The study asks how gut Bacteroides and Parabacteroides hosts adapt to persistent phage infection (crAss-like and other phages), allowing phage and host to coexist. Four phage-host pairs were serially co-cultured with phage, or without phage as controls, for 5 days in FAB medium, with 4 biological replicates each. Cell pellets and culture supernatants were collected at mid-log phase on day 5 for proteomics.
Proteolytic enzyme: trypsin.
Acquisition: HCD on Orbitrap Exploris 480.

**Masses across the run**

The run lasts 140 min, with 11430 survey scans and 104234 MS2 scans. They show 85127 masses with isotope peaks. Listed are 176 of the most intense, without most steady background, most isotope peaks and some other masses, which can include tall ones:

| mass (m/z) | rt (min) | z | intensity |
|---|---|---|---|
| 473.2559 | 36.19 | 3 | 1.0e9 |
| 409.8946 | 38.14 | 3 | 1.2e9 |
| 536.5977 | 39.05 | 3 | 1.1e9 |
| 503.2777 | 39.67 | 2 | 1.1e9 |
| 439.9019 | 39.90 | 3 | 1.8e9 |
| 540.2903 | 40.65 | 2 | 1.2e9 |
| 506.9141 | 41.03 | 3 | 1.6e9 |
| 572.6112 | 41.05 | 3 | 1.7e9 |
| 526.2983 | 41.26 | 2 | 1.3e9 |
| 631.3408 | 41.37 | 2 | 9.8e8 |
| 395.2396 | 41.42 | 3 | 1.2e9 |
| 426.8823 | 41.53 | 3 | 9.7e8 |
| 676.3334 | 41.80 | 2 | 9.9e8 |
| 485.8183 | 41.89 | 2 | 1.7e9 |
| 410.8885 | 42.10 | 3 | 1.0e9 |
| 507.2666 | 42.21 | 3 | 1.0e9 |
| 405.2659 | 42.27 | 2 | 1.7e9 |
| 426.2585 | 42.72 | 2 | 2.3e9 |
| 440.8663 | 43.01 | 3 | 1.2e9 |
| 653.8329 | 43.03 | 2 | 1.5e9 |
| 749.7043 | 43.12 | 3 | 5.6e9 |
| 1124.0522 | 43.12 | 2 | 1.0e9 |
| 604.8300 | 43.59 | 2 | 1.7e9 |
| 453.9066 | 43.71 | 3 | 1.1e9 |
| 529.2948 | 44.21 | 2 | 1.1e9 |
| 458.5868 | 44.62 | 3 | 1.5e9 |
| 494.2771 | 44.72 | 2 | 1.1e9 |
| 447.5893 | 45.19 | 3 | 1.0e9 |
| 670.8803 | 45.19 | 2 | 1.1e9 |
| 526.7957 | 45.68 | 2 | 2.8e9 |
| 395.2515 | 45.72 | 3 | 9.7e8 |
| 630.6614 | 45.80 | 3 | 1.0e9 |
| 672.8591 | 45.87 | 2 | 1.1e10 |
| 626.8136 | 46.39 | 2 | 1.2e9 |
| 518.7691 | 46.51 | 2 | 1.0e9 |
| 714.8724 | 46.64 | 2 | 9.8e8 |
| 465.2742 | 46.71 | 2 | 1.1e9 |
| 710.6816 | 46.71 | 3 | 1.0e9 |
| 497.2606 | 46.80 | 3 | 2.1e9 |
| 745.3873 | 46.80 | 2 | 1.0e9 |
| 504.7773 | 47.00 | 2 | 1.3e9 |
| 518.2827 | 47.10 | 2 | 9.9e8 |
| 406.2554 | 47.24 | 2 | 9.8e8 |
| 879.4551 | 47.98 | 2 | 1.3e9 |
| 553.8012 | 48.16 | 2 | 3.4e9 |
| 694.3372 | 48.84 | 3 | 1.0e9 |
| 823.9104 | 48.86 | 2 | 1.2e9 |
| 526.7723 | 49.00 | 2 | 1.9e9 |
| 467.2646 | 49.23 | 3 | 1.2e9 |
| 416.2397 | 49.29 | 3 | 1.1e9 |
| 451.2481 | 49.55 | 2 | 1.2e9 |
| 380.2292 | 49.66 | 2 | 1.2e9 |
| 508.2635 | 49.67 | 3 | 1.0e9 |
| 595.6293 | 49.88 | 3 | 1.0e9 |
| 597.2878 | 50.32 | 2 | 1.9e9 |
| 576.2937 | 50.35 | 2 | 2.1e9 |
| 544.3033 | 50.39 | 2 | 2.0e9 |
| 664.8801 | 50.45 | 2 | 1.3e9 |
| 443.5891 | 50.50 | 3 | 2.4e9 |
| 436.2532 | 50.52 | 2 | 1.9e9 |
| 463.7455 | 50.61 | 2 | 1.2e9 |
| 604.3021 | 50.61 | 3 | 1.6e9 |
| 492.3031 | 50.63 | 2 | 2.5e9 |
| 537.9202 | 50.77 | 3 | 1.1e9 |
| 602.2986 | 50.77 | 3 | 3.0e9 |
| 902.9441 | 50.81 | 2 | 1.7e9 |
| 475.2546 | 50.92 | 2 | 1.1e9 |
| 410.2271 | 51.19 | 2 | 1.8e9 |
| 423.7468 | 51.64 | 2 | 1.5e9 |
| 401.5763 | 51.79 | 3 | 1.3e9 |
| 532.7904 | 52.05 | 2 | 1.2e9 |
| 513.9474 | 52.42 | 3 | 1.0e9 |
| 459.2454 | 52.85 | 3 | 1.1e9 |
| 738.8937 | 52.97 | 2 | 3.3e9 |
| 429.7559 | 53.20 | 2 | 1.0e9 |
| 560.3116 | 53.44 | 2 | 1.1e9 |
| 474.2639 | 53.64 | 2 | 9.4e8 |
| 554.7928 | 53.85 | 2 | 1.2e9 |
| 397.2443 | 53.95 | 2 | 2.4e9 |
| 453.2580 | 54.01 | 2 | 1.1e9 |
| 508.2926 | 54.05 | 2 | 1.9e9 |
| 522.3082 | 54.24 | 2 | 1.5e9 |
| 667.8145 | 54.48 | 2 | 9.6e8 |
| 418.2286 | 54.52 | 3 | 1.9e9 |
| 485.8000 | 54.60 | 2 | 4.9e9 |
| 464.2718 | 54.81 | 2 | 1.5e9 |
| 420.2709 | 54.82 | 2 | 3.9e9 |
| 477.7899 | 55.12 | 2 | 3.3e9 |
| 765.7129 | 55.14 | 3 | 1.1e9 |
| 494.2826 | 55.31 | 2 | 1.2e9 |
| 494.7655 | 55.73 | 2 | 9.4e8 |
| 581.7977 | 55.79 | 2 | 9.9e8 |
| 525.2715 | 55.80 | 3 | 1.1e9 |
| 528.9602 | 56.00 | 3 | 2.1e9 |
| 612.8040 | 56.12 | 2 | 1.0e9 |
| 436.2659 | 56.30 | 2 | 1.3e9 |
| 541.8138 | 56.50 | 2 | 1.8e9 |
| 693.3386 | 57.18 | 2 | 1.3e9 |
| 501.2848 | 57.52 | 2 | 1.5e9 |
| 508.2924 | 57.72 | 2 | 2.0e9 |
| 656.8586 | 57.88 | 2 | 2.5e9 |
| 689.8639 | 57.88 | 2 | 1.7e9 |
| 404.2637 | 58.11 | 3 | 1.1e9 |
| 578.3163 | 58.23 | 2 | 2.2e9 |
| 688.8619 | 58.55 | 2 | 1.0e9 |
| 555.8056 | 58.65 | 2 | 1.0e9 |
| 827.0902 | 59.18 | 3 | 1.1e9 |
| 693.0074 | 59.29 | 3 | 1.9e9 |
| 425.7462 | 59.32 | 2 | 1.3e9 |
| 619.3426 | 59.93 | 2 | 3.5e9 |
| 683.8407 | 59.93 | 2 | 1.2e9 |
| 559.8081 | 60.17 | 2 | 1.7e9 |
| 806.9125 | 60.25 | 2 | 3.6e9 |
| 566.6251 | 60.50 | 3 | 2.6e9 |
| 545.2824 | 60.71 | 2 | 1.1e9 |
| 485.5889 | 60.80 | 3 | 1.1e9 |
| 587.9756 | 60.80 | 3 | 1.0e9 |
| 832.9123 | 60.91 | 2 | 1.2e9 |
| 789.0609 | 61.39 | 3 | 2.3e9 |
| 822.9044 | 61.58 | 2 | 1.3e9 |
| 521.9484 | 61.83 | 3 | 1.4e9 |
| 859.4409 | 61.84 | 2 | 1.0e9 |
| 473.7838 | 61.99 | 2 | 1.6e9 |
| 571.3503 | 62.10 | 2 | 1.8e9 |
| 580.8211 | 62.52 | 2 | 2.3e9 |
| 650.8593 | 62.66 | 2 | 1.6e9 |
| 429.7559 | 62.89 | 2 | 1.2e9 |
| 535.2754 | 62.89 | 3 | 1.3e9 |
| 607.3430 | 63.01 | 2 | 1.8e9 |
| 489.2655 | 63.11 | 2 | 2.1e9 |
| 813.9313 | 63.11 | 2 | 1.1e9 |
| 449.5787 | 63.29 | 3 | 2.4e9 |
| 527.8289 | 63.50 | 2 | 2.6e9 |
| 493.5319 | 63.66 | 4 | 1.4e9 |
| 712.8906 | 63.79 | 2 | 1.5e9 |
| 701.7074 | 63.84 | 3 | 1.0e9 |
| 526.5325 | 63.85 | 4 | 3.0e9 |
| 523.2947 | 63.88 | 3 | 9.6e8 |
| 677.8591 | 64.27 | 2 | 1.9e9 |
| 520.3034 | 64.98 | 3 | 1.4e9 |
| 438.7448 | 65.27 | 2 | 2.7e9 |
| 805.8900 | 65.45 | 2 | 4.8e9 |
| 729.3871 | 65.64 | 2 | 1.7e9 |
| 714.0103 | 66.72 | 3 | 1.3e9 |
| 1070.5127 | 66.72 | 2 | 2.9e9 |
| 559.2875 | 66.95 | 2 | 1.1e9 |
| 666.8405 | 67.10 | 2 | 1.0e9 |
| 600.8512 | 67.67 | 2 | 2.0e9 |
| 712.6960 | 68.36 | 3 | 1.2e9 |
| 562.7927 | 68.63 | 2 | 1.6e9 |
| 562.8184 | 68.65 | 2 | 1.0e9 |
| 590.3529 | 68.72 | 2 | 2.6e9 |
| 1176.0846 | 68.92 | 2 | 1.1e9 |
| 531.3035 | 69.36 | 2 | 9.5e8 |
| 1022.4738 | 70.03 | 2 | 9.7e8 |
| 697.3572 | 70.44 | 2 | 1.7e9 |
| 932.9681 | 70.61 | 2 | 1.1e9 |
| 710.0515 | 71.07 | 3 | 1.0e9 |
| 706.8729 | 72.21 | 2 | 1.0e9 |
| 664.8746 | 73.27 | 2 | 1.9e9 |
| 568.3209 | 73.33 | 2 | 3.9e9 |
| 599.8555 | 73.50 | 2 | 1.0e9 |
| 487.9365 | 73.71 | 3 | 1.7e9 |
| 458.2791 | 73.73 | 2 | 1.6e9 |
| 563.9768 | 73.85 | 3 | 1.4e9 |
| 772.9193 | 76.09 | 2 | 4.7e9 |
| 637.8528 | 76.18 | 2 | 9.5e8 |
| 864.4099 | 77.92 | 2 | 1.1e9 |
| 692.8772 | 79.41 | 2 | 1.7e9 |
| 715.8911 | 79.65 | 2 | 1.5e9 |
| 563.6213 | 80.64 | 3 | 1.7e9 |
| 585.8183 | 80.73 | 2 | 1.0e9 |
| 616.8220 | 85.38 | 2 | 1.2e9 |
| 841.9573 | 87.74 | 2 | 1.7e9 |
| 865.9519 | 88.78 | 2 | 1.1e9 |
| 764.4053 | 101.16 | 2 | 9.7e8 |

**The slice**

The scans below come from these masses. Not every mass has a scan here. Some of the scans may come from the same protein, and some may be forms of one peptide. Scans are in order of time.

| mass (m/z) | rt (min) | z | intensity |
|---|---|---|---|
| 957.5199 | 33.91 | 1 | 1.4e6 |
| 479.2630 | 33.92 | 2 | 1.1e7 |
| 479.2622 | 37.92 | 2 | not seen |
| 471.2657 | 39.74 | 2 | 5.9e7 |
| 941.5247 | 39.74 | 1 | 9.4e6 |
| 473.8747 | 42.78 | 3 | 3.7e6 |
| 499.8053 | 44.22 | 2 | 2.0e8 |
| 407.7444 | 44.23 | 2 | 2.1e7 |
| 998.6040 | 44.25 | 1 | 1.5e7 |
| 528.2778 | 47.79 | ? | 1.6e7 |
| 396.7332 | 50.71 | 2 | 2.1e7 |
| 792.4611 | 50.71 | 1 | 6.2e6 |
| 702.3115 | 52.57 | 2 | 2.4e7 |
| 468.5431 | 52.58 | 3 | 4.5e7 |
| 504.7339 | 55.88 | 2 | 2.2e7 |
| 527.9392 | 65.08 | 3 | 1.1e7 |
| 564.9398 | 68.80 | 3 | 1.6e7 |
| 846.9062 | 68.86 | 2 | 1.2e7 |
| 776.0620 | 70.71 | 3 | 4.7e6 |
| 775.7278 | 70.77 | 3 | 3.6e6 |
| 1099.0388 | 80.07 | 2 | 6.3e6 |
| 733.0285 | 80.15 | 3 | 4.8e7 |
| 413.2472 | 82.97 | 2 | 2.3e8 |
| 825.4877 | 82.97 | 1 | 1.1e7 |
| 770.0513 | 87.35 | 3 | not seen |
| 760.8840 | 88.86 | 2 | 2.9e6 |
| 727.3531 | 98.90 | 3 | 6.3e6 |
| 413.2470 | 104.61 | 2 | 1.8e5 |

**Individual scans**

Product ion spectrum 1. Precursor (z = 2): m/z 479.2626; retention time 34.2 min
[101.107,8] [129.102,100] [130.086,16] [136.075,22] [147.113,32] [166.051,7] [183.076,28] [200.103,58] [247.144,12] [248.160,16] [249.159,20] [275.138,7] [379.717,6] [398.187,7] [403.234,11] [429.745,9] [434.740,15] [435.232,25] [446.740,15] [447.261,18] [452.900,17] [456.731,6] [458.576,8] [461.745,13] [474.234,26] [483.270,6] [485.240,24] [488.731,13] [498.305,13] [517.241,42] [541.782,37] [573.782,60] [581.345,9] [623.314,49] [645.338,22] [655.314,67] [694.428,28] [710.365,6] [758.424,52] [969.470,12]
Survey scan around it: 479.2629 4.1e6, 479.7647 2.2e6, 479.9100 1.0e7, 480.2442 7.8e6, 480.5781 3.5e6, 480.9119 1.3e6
Fragment ions:
* 101.107 = imm(K)
* 129.102 = y(1)-H2O
* 130.086 = y(1)-NH3
* 147.113 = y(1)
* 183.076 = b(2)-NH3
* 200.103 = b(2)
* 248.160 = y(2)
* 379.717 = y(6)^2
* 398.187 = internal IM(ox)H
* 434.740 = y(7)-H2O^2
* 435.232 = y(7)-NH3^2
* 447.261 = parent-CH4SO^2
* 498.305 = y(4)
* 645.338 = y(5)
* 694.428 = y(6)-CH4SO
* 710.365 = b(6)
* 758.424 = y(6)
Best hit: AQIM(ox)HLTK (prob. 99%)
From: Na(+)-translocating NADH-quinone reductase subunit F (nqrF, A0A415AR00, Bacteroides intestinalis)

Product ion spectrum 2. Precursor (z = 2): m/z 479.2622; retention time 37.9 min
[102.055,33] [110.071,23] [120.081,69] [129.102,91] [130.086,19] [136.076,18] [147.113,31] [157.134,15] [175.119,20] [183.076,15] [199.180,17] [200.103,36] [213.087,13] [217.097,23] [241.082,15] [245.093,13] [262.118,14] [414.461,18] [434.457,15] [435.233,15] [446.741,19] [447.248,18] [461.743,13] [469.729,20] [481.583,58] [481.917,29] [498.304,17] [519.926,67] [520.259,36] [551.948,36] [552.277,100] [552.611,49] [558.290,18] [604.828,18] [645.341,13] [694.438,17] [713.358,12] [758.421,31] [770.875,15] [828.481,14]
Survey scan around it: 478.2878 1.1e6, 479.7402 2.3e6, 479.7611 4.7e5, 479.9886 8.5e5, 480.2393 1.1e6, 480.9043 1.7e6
The same precursor as scan 1, but 4 min later. Shared peaks include that scan's b(2), y(1), y(4), y(5) and y(6).
Fragment ions:
* 110.071 = imm(H)
* 129.102 = y(1)-H2O
* 130.086 = y(1)-NH3
* 147.113 = y(1)
* 183.076 = b(2)-NH3
* 200.103 = b(2)
* 435.233 = y(7)-NH3^2
* 498.304 = y(4)
* 645.341 = y(5)
* 758.421 = y(6)
Best hit: AQIM(ox)HLTK (prob. 99%)
From: Na(+)-translocating NADH-quinone reductase subunit F (nqrF, A0A415AR00, Bacteroides intestinalis)

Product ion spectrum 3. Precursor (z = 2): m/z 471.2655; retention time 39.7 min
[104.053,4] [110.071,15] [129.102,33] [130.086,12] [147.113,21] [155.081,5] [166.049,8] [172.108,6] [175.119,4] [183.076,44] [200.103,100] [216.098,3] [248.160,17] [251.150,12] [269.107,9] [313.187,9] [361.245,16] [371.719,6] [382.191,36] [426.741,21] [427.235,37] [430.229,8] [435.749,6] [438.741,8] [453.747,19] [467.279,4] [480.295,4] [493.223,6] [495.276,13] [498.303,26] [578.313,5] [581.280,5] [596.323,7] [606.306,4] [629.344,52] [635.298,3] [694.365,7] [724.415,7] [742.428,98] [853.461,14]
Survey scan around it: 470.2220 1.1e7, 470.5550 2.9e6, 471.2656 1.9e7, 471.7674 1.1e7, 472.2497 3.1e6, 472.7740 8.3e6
Relative to scan 2, this peptide measures about 15.99 Da lighter. Recurring here: that scan's b(2), y(1) and y(4). Moved by the same mass: scan 2's y(5) to 629.344, y(6) to 742.428.
Fragment ions:
* 104.053 = imm(M)
* 110.071 = imm(H)
* 129.102 = y(1)-H2O
* 130.086 = y(1)-NH3
* 147.113 = y(1)
* 172.108 = a(2)
* 183.076 = b(2)-NH3
* 200.103 = b(2)
* 248.160 = y(2)
* 251.150 = internal HL
* 269.107 = internal MH
* 313.187 = b(3)
* 361.245 = y(3)
* 371.719 = y(6)^2
* 382.191 = internal IMH
* 426.741 = y(7)-H2O^2
* 427.235 = y(7)-NH3^2
* 435.749 = y(7)^2
* 480.295 = y(4)-H2O
* 495.276 = internal IMHL
* 498.303 = y(4)
* 629.344 = y(5)
* 694.365 = b(6)
* 724.415 = y(6)-H2O
* 742.428 = y(6)
* 853.461 = y(7)-NH3
Best hit: AQIMHLTK (prob. 99%)
From: Na(+)-translocating NADH-quinone reductase subunit F (nqrF, A0A415AR00, Bacteroides intestinalis)

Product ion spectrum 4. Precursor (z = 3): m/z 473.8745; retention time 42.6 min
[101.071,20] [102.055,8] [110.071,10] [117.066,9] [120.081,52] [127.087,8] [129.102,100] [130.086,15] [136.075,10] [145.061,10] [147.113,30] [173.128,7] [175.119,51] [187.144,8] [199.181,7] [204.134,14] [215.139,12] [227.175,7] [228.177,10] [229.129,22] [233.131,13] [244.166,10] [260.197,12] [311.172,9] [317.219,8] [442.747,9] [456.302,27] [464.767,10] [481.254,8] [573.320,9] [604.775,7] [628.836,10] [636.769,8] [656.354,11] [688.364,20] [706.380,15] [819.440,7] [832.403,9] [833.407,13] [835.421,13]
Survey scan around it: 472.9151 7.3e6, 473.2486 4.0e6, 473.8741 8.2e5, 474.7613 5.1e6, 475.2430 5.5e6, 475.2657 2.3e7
Fragment ions:
* 120.081 = imm(F)
* 129.102 = y(1)-H2O
* 130.086 = y(1)-NH3
* 136.075 = imm(Y)
* 147.113 = y(1)
* 604.775 = y(10)-CH4SO^2
* 636.769 = y(10)^2
Best hit: FDM(ox)DYNKDIDK (prob. 60%); alternatively something unlisted (prob. 40%)
From: Na(+)-translocating NADH-quinone reductase subunit F (nqrF, A0A415AR00, Bacteroides intestinalis), if the peptide is right

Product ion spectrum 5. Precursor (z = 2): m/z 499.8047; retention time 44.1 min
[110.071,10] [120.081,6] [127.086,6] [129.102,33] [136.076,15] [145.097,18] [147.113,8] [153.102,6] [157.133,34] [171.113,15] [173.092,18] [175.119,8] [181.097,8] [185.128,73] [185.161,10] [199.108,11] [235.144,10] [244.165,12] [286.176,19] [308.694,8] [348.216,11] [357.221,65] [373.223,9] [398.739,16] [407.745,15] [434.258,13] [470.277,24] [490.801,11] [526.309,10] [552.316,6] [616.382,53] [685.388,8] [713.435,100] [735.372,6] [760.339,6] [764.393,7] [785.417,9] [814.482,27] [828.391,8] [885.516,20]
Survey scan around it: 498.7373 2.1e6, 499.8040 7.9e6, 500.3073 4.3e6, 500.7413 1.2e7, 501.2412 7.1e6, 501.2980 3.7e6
Fragment ions:
* 120.081 = imm(F)
* 129.102 = y(1)-H2O
* 145.097 = internal AT-CO
* 147.113 = y(1)
* 157.133 = a(2)
* 171.113 = internal TP-CO
* 173.092 = internal AT
* 181.097 = internal TP-H2O
* 185.128 = b(2)
* 199.108 = internal TP
* 244.165 = y(2)
* 286.176 = b(3)
* 308.694 = y(5)^2
* 357.221 = y(6)^2
* 373.223 = internal PFK
* 398.739 = y(7)-H2O^2
* 407.745 = y(7)^2
* 434.258 = y(8)-H2O^2
* 470.277 = internal PPFK
* 490.801 = parent-H2O^2
* 616.382 = y(5)
* 713.435 = y(6)
* 814.482 = y(7)
* 885.516 = y(8)
Best hit: IATPPFKPK (prob. 99%)
From: Na(+)-translocating NADH-quinone reductase subunit F (nqrF, A0A415AR00, Bacteroides intestinalis)

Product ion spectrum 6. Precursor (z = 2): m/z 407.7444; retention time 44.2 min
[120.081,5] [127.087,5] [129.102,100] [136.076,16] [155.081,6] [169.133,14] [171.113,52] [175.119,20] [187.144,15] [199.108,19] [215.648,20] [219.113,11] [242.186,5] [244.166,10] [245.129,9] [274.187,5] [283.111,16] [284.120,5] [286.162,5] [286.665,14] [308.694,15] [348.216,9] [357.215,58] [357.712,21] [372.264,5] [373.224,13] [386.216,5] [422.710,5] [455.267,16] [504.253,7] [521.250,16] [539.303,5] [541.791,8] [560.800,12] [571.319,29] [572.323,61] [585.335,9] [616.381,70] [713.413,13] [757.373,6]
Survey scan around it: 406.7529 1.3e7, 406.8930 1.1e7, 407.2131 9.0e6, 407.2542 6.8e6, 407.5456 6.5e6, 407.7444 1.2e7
Compared with scan 5, the neutral mass is about 184.12 Da lighter. The two peak together, so the shorter may have broken off the longer in the ion source. Recurring here: that scan's y(2), y(5), y(5)^2 and y(6)^2.
Fragment ions:
* 120.081 = imm(F)
* 129.102 = y(1)-H2O
* 171.113 = a(2)
* 199.108 = b(2)
* 244.166 = y(2)
* 286.162 = b(5)^2
* 308.694 = y(5)^2
* 357.215 = y(6)^2
* 372.264 = y(3)
* 373.224 = internal PFK
* 571.319 = b(5)
* 616.381 = y(5)
Best hit: TPPFKPK (prob. 75%); alternatively something unlisted (prob. 25%)
From: Na(+)-translocating NADH-quinone reductase subunit F (nqrF, A0A415AR00, Bacteroides intestinalis), if the peptide is right

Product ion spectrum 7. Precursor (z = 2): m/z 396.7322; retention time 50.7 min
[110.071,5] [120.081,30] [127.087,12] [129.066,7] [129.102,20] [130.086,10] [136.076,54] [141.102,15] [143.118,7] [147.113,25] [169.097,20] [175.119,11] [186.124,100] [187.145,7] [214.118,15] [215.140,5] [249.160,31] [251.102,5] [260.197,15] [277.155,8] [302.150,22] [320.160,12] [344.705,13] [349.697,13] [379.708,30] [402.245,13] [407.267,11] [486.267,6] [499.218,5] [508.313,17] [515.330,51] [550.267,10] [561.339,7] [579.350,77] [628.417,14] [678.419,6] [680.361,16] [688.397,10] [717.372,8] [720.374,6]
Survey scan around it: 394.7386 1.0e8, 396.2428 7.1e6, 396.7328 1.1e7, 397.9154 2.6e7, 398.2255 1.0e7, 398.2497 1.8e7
Fragment ions:
* 120.081 = imm(F)
* 129.102 = y(1)-H2O
* 130.086 = y(1)-NH3
* 147.113 = y(1)
* 186.124 = a(2)
* 214.118 = b(2)
* 260.197 = y(2)
* 302.150 = internal ATF-H2O
* 320.160 = internal ATF
* 407.267 = y(3)
* 508.313 = y(4)
* 561.339 = y(5)-H2O
* 579.350 = y(5)
* 678.419 = y(6)
Best hit: NVATFIK (prob. 90%)
From: Na(+)-translocating NADH-quinone reductase subunit F (nqrF, A0A415AR00, Bacteroides intestinalis)

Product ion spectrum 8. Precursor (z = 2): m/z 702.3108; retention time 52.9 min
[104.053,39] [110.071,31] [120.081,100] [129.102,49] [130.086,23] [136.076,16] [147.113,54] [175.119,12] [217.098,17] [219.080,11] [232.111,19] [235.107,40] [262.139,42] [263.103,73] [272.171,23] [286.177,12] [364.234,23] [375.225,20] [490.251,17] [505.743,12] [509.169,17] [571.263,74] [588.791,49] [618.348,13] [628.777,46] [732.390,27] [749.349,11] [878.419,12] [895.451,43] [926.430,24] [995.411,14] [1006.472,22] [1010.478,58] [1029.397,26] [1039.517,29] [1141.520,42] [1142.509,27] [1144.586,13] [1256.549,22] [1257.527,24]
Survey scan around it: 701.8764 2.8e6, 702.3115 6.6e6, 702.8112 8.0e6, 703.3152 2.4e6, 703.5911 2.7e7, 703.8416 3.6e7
Fragment ions:
* 104.053 = imm(M)
* 120.081 = imm(F)
* 129.102 = y(1)-H2O
* 130.086 = y(1)-NH3
* 136.076 = imm(Y)
* 147.113 = y(1)
* 235.107 = a(2)
* 262.139 = y(2)
* 263.103 = b(2)
* 375.225 = y(3)
* 490.251 = y(4)
* 505.743 = y(8)^2
* 509.169 = b(4)
* 571.263 = y(9)^2
* 618.348 = y(5)
* 628.777 = y(10)^2
* 732.390 = y(6)
* 878.419 = y(7)-NH3
* 895.451 = y(7)
* 1010.478 = y(8)
* 1029.397 = b(8)
* 1141.520 = y(9)
* 1256.549 = y(10)
Best hit: FDMDYNKDIDK (prob. 99%)
From: Na(+)-translocating NADH-quinone reductase subunit F (nqrF, A0A415AR00, Bacteroides intestinalis)

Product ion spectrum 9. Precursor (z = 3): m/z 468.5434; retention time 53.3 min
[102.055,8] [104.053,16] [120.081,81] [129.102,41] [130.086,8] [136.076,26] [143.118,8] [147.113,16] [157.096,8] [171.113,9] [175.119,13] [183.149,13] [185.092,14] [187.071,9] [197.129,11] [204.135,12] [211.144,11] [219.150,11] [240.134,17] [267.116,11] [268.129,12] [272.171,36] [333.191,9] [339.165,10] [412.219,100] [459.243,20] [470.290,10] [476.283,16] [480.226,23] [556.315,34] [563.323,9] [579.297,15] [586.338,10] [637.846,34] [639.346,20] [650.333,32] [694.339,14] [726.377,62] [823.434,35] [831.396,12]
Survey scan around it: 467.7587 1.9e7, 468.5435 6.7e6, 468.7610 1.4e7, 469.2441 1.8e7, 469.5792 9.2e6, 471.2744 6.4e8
Fragment ions:
* 104.053 = imm(M)
* 120.081 = imm(F)
* 129.102 = y(1)-H2O
* 130.086 = y(1)-NH3
* 136.076 = imm(Y)
* 147.113 = y(1)
Best hit: FDMDYNKDIDK (prob. 60%); alternatively VGRNDPC(cam)PC(cam)GSGK (prob. 5%); alternatively something unlisted (prob. 35%)
From: Na(+)-translocating NADH-quinone reductase subunit F (nqrF, A0A415AR00, Bacteroides intestinalis), if the peptide is right

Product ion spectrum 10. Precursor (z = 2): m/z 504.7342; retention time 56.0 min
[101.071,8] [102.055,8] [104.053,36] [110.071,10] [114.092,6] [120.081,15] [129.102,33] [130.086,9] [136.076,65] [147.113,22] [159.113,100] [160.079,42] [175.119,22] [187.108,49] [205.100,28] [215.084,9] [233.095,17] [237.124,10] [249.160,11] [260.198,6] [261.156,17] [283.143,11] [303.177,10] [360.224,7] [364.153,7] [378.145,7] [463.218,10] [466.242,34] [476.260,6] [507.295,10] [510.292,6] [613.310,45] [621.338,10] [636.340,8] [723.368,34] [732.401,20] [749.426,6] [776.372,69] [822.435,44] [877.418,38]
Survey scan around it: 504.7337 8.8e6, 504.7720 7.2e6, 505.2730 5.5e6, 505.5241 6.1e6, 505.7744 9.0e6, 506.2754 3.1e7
Fragment ions:
* 104.053 = imm(M)
* 120.081 = imm(F)
* 136.076 = imm(Y)
* 175.119 = y(1)
* 205.100 = a(2)
* 215.084 = b(2)-H2O
* 233.095 = b(2)
* 303.177 = y(3)
* 378.145 = b(3)-H2O
* 466.242 = y(4)
* 613.310 = y(5)
* 776.372 = y(6)
* 877.418 = y(7)
Best hit: MTYFYGAR (prob. 99%)
From: Na(+)-translocating NADH-quinone reductase subunit F (nqrF, A0A415AR00, Bacteroides intestinalis)
Probably mixed in: SVVSEFVNK, charge 2, m/z 504.77; its peaks: y(1) 147.113, b(2) 187.108, y(2) 261.156, y(3) 360.224, y(4) 507.295, y(6) 723.368, y(7) 822.435

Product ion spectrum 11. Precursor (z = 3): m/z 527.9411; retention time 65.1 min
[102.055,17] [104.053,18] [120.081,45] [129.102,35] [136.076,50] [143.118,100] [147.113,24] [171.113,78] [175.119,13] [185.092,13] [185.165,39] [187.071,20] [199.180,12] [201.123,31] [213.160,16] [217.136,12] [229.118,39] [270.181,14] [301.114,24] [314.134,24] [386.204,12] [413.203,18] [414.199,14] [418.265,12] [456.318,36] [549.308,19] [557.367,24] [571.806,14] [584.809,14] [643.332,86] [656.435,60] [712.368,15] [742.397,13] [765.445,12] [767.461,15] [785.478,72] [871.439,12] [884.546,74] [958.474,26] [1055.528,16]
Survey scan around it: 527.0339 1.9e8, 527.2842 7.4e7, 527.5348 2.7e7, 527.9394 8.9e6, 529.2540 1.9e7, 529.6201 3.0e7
Fragment ions:
* 102.055 = imm(E)
* 120.081 = imm(F)
* 175.119 = y(1)
* 301.114 = b(4)
* 314.134 = internal PSE
* 386.204 = a(5)
* 413.203 = internal PSEV
* 414.199 = b(5)
* 584.809 = y(10)^2
* 643.332 = y(5)
* 742.397 = y(6)
* 871.439 = y(7)
* 958.474 = y(8)
* 1055.528 = y(9)
Best hit: GGGEILPSEVPHFSR (prob. 99%)
From: Na(+)-translocating NADH-quinone reductase subunit F (nqrF, A0A415AR00, Bacteroides intestinalis)

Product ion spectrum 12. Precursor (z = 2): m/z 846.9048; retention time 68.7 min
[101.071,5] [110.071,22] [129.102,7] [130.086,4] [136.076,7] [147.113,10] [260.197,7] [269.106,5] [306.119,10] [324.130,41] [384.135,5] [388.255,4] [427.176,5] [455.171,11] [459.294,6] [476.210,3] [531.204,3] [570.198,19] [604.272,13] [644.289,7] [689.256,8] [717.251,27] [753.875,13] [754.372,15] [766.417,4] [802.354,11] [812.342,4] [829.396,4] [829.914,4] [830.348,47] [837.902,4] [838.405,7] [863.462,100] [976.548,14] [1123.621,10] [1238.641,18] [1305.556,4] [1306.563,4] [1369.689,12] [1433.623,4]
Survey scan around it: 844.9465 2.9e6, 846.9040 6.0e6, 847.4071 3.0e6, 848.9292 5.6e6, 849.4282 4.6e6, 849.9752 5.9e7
Fragment ions:
* 101.071 = imm(Q)
* 110.071 = imm(H)
* 129.102 = y(1)-H2O
* 130.086 = y(1)-NH3
* 136.076 = imm(Y)
* 147.113 = y(1)
* 260.197 = y(2)
* 269.106 = internal HM
* 306.119 = b(3)-H2O
* 324.130 = b(3)
* 384.135 = internal HMD
* 388.255 = y(3)
* 427.176 = a(4)
* 455.171 = b(4)
* 459.294 = y(4)
* 531.204 = internal HMDF
* 570.198 = b(5)
* 604.272 = internal PGSYAQ
* 753.875 = y(13)^2
* 754.372 = y(13)^2+i
* 802.354 = a(7)
* 812.342 = b(7)-H2O
* 830.348 = b(7)
* 837.902 = parent-H2O^2
* 838.405 = parent-H2O^2+i
* 863.462 = y(8)
* 976.548 = y(9)
* 1123.621 = y(10)
* 1238.641 = y(11)
* 1305.556 = b(12)
* 1306.563 = b(12)+i
* 1369.689 = y(12)
* 1433.623 = b(13)
Best hit: GEHMDFIPGSYAQIK (prob. 99%)
From: Na(+)-translocating NADH-quinone reductase subunit F (nqrF, A0A415AR00, Bacteroides intestinalis)

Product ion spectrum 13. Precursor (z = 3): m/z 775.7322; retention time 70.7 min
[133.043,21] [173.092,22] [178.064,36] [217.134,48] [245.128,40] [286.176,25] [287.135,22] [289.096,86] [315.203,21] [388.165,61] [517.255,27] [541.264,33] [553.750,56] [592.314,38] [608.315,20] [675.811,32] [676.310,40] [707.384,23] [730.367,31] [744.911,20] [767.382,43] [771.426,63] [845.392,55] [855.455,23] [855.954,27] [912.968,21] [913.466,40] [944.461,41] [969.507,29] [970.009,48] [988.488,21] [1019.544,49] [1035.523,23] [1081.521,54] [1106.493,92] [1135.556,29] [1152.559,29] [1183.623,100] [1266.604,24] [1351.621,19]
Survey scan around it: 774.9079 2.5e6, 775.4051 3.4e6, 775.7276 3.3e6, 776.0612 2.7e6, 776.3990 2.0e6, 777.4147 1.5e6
Fragment ions:
* 133.043 = a(1)
* 289.096 = b(2)
* 388.165 = b(3)
* 592.314 = y(10)^2
* 771.426 = y(6)
* 855.455 = y(16)^2
* 855.954 = y(16)^2+i
* 912.968 = y(17)^2
* 913.466 = y(17)^2+i
* 969.507 = y(18)^2
* 970.009 = y(18)^2+i
* 1081.521 = b(20)-NH3^2
* 1183.623 = y(10)
Best hit: C(cam)QVLDGGGEILPSEVPHFSRK (prob. 90%)
From: Na(+)-translocating NADH-quinone reductase subunit F (nqrF, A0A415AR00, Bacteroides intestinalis)

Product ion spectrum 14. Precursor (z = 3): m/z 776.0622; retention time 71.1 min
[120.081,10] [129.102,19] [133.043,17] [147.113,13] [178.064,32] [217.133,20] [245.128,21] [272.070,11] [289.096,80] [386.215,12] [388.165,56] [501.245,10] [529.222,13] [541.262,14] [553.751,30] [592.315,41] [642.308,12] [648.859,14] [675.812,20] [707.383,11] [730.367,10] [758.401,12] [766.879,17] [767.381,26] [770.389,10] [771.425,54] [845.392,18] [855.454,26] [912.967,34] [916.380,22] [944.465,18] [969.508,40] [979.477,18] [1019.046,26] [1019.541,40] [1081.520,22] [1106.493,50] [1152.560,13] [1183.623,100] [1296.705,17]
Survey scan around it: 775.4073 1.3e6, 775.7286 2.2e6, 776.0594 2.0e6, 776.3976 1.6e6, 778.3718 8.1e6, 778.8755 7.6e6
Fragment ions:
* 120.081 = imm(F)
* 129.102 = y(1)-H2O
* 133.043 = a(1)
* 147.113 = y(1)
* 272.070 = b(2)-NH3
* 289.096 = b(2)
* 386.215 = y(6)^2
* 388.165 = b(3)
* 501.245 = b(4)
* 592.315 = y(10)^2
* 648.859 = y(11)^2
* 771.425 = y(6)
* 855.454 = y(16)^2
* 912.967 = y(17)^2
* 916.380 = b(9)
* 969.508 = y(18)^2
* 1019.046 = y(19)^2
* 1019.541 = y(19)^2+i
* 1081.520 = b(20)-NH3^2
* 1183.623 = y(10)
* 1296.705 = y(11)
Best hit: C(cam)QVLDGGGEILPSEVPHFSRK isolated at M+1 (prob. 90%)
From: Na(+)-translocating NADH-quinone reductase subunit F (nqrF, A0A415AR00, Bacteroides intestinalis)

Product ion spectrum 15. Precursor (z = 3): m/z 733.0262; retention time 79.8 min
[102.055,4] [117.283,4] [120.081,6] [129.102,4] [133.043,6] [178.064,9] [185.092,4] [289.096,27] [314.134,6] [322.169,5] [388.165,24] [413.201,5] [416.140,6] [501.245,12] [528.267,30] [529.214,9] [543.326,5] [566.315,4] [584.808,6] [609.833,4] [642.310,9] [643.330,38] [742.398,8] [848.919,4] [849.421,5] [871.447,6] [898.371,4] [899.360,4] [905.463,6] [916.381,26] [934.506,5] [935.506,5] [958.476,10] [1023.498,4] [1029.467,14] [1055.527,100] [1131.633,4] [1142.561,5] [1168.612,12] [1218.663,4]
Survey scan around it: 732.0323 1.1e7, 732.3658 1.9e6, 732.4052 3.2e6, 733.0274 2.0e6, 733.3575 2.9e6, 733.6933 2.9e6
Relative to scan 13, this peptide measures about 128.12 Da lighter. Shared peaks include scan 13's b(2) and b(3). Shifted by that mass, divided by the ion's charge: that scan's y(10) to 1055.527 (y(9) here), y(10)^2 to 528.267 (y(9)^2 here), y(17)^2 to 848.919 (y(16)^2 here), y(18)^2 to 905.463 (y(17)^2 here).
Fragment ions:
* 102.055 = imm(E)
* 120.081 = imm(F)
* 133.043 = a(1)
* 185.092 = internal PS
* 289.096 = b(2)
* 314.134 = internal PSE
* 322.169 = y(5)^2
* 388.165 = b(3)
* 413.201 = internal PSEV
* 501.245 = b(4)
* 528.267 = y(9)^2
* 584.808 = y(10)^2
* 643.330 = y(5)
* 742.398 = y(6)
* 848.919 = y(16)^2
* 849.421 = y(16)^2+i
* 871.447 = y(7)
* 898.371 = b(9)-H2O
* 899.360 = b(9)-NH3
* 905.463 = y(17)^2
* 916.381 = b(9)
* 958.476 = y(8)
* 1029.467 = b(10)
* 1055.527 = y(9)
* 1142.561 = b(11)
* 1168.612 = y(10)
Best hit: C(cam)QVLDGGGEILPSEVPHFSR (prob. 99%)
From: Na(+)-translocating NADH-quinone reductase subunit F (nqrF, A0A415AR00, Bacteroides intestinalis)

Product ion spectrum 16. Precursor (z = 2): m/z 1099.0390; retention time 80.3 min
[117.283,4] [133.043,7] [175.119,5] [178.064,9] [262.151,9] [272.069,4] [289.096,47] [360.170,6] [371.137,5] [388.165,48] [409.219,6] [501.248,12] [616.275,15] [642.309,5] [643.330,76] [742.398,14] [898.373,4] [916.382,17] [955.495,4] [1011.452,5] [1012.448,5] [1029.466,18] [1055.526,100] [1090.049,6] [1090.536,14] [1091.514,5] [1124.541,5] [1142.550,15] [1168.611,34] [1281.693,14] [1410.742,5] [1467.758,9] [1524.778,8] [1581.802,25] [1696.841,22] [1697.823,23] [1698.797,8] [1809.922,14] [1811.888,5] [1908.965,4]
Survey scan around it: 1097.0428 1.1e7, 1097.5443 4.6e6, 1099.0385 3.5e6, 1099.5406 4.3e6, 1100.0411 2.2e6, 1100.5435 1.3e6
The same neutral mass as scan 15, in a different charge state. Shared peaks include scan 15's b(4), b(9), b(10), b(11), y(5), y(6), y(9) and y(10).
Fragment ions:
* 133.043 = a(1)
* 175.119 = y(1)
* 262.151 = y(2)
* 272.069 = b(2)-NH3
* 289.096 = b(2)
* 360.170 = a(3)
* 371.137 = b(3)-NH3
* 388.165 = b(3)
* 409.219 = y(3)
* 501.248 = b(4)
* 616.275 = b(5)
* 643.330 = y(5)
* 742.398 = y(6)
* 898.373 = b(9)-H2O
* 916.382 = b(9)
* 1011.452 = b(10)-H2O
* 1012.448 = b(10)-NH3
* 1029.466 = b(10)
* 1055.526 = y(9)
* 1124.541 = b(11)-H2O
* 1142.550 = b(11)
* 1168.611 = y(10)
* 1281.693 = y(11)
* 1410.742 = y(12)
* 1467.758 = y(13)
* 1524.778 = y(14)
* 1581.802 = y(15)
* 1696.841 = y(16)
* 1809.922 = y(17)
* 1908.965 = y(18)
Best hit: C(cam)QVLDGGGEILPSEVPHFSR (prob. 99%)
From: Na(+)-translocating NADH-quinone reductase subunit F (nqrF, A0A415AR00, Bacteroides intestinalis)

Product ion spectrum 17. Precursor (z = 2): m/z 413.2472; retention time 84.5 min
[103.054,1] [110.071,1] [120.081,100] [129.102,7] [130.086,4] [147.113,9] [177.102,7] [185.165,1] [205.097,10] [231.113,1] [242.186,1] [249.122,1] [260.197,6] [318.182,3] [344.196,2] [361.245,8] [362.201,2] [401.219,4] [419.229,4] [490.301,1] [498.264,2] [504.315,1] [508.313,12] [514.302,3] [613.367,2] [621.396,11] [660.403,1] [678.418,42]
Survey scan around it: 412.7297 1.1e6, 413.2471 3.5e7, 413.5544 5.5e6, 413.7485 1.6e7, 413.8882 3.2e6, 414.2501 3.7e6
Fragment ions:
* 120.081 = imm(F)
* 129.102 = y(1)-H2O
* 130.086 = y(1)-NH3
* 147.113 = y(1)
* 177.102 = a(2)
* 205.097 = b(2)
* 231.113 = internal FT-H2O
* 242.186 = y(2)-H2O
* 249.122 = internal FT
* 260.197 = y(2)
* 318.182 = b(3)
* 361.245 = y(3)
* 419.229 = internal GLFT
* 490.301 = y(4)-H2O
* 508.313 = y(4)
* 621.396 = y(5)
* 660.403 = y(6)-H2O
* 678.418 = y(6)
Best hit: FGLFTLK (prob. 99%)
From: Na(+)-translocating NADH-quinone reductase subunit F (nqrF, A0A415AR00, Bacteroides intestinalis)

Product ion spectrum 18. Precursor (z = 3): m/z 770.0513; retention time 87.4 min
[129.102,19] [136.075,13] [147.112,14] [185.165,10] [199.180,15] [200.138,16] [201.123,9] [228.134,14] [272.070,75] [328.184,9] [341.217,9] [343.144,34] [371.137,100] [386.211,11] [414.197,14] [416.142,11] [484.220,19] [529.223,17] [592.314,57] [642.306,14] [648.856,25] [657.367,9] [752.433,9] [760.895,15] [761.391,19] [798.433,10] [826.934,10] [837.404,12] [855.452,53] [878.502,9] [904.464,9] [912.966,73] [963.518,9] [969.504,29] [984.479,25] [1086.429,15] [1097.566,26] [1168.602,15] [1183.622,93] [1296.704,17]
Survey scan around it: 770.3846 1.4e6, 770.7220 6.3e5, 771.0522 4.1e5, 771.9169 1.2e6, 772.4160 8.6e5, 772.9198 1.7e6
Relative to scan 13, this peptide measures about 17.04 Da lighter. The peaks in common include that scan's y(10), y(10)^2, y(16)^2, y(17)^2 and y(18)^2.
Fragment ions:
* 129.102 = y(1)-H2O
* 147.112 = y(1)
* 272.070 = b(2)
* 328.184 = internal VLD
* 343.144 = a(3)
* 371.137 = b(3)
* 386.211 = y(6)^2
* 484.220 = b(4)
* 592.314 = y(10)^2
* 648.856 = y(11)^2
* 798.433 = y(14)^2
* 826.934 = y(15)^2
* 855.452 = y(16)^2
* 912.966 = y(17)^2
* 969.504 = y(18)^2
* 1183.622 = y(10)
* 1296.704 = y(11)
Best hit: C(cam)Q(-nh3)VLDGGGEILPSEVPHFSRK (prob. 75%); alternatively something unlisted (prob. 25%)
From: Na(+)-translocating NADH-quinone reductase subunit F (nqrF, A0A415AR00, Bacteroides intestinalis), if the peptide is right

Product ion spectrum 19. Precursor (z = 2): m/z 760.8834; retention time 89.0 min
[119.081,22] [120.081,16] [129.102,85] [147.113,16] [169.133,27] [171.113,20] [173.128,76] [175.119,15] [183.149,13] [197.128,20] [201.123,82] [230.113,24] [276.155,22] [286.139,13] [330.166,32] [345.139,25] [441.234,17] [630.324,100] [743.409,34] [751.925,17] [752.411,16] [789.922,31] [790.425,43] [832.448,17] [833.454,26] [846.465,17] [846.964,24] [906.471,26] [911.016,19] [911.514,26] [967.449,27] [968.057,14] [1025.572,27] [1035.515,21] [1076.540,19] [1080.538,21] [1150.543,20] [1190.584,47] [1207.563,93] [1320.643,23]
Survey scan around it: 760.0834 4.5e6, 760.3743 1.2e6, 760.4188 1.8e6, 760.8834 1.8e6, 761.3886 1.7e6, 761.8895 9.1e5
Fragment ions:
* 129.102 = y(1)-H2O
* 147.113 = y(1)
* 171.113 = internal IG
* 173.128 = a(2)
* 201.123 = b(2)
* 276.155 = y(2)
* 286.139 = internal IGD
* 630.324 = y(5)
* 743.409 = y(6)
* 906.471 = y(7)
* 1035.515 = y(8)
* 1150.543 = y(9)
* 1207.563 = y(10)
* 1320.643 = y(11)
Best hit: SLIGDEYLPAWEK (prob. 99%)
From: Na(+)-translocating NADH-quinone reductase subunit F (nqrF, A0A415AR00, Bacteroides intestinalis)

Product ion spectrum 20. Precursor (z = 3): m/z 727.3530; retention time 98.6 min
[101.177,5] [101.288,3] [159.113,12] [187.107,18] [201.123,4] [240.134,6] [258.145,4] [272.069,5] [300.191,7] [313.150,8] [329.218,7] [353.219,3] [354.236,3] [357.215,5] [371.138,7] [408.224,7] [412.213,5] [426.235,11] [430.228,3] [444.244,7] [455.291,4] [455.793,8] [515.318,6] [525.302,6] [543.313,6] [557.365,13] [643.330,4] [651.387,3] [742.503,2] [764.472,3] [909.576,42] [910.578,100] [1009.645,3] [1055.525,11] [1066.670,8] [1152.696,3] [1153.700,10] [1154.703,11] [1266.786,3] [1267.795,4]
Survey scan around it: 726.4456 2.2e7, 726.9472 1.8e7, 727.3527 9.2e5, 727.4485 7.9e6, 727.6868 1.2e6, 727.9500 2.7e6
Fragment ions:
* 272.069 = b(2)
* 371.138 = b(3)
* 643.330 = y(5)
* 1055.525 = y(9)
Best hit: C(cam)Q(-nh3)VLDGGGEILPSEVPHFSR (prob. 40%); alternatively something unlisted (prob. 60%)
From: Na(+)-translocating NADH-quinone reductase subunit F (nqrF, A0A415AR00, Bacteroides intestinalis), if the peptide is right

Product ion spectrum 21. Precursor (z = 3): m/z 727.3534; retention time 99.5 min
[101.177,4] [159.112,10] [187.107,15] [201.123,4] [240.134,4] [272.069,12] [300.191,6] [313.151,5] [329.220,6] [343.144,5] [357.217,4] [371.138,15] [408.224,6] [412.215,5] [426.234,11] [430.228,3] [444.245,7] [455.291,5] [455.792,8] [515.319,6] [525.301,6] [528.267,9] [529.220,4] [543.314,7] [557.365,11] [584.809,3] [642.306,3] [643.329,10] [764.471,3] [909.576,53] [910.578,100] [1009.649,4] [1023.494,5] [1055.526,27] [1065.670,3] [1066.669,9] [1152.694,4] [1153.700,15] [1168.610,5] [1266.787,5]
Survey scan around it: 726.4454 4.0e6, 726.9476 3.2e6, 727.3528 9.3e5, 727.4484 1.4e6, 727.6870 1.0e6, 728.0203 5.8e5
Fragment ions:
* 272.069 = b(2)
* 343.144 = a(3)
* 371.138 = b(3)
* 528.267 = y(9)^2
* 584.809 = y(10)^2
* 643.329 = y(5)
* 1055.526 = y(9)
* 1168.610 = y(10)
Best hit: C(cam)Q(-nh3)VLDGGGEILPSEVPHFSR (prob. 40%); alternatively something unlisted (prob. 60%)
From: Na(+)-translocating NADH-quinone reductase subunit F (nqrF, A0A415AR00, Bacteroides intestinalis), if the peptide is right

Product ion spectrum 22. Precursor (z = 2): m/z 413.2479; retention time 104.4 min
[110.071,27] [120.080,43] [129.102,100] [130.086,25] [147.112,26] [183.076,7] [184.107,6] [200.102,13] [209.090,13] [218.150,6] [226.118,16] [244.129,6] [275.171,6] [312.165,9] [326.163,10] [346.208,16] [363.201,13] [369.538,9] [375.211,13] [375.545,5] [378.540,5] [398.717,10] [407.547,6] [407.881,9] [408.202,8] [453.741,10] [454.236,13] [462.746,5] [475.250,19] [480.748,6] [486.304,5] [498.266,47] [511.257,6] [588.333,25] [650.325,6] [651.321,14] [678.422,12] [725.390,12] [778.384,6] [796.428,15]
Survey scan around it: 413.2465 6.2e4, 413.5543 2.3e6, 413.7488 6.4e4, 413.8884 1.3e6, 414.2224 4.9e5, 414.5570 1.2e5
Fragment ions:
* 120.080 = imm(F)
* 129.102 = y(1)-H2O
* 130.086 = y(1)-NH3
* 147.112 = y(1)
* 678.422 = y(6)
Best hit: FGLFTLK (prob. 90%)
From: Na(+)-translocating NADH-quinone reductase subunit F (nqrF, A0A415AR00, Bacteroides intestinalis)
Probably mixed in: DKAQAHIEAGAK, charge 3, m/z 413.55; its peaks: y(2) 218.150, b(2) 244.129, y(3) 275.171, y(4) 346.208, y(5) 475.250, y(6) 588.333, b(6) 651.321, y(7) 725.390, y(8) 796.428

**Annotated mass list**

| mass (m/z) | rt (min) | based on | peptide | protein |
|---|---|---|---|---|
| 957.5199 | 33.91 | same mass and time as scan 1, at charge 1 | AQIM(ox)HLTK | nqrF |
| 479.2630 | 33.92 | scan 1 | AQIM(ox)HLTK | nqrF |
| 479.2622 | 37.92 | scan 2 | AQIM(ox)HLTK | nqrF |
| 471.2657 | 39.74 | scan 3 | AQIMHLTK | nqrF |
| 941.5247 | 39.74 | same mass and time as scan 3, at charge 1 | AQIMHLTK | nqrF |
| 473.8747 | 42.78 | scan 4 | FDM(ox)DYNKDIDK (uncertain) | nqrF, if the peptide is right |
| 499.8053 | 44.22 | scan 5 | IATPPFKPK | nqrF |
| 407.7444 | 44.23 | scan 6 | TPPFKPK (uncertain) | nqrF, if the peptide is right |
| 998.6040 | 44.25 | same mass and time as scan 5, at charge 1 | IATPPFKPK | nqrF |
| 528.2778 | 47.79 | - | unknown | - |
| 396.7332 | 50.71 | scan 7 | NVATFIK | nqrF |
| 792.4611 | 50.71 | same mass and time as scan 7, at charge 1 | NVATFIK | nqrF |
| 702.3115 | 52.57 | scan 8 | FDMDYNKDIDK | nqrF |
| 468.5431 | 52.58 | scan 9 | FDMDYNKDIDK (uncertain) | nqrF, if the peptide is right |
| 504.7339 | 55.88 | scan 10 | MTYFYGAR | nqrF |
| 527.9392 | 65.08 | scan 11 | GGGEILPSEVPHFSR | nqrF |
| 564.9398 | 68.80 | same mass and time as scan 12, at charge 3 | GEHMDFIPGSYAQIK | nqrF |
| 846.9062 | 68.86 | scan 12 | GEHMDFIPGSYAQIK | nqrF |
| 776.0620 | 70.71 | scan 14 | C(cam)QVLDGGGEILPSEVPHFSRK isolated at M+1 | nqrF |
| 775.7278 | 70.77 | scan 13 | C(cam)QVLDGGGEILPSEVPHFSRK | nqrF |
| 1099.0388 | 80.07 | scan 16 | C(cam)QVLDGGGEILPSEVPHFSR | nqrF |
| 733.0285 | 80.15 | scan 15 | C(cam)QVLDGGGEILPSEVPHFSR | nqrF |
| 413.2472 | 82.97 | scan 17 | FGLFTLK | nqrF |
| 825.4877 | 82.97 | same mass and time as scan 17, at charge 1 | FGLFTLK | nqrF |
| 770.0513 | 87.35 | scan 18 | C(cam)Q(-nh3)VLDGGGEILPSEVPHFSRK (uncertain) | nqrF, if the peptide is right |
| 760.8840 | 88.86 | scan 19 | SLIGDEYLPAWEK | nqrF |
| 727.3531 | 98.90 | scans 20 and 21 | C(cam)Q(-nh3)VLDGGGEILPSEVPHFSR (only a guess) | nqrF, if the peptide is right |
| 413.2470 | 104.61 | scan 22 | FGLFTLK | nqrF |

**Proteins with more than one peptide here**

- Scans 1, 2, 3, 5, 7, 8, 10, 11, 12, 13, 14, 15, 16, 17, 19 and 22: 11 peptides of Na(+)-translocating NADH-quinone reductase subunit F (nqrF, A0A415AR00, Bacteroides intestinalis). These scans cover residues 81-101, 142-148, 157-171, 175-205, 234-242, 302-309 and 318-325 of its 424 residues. Scans 4, 6, 9, 18, 20 and 21 may belong here too.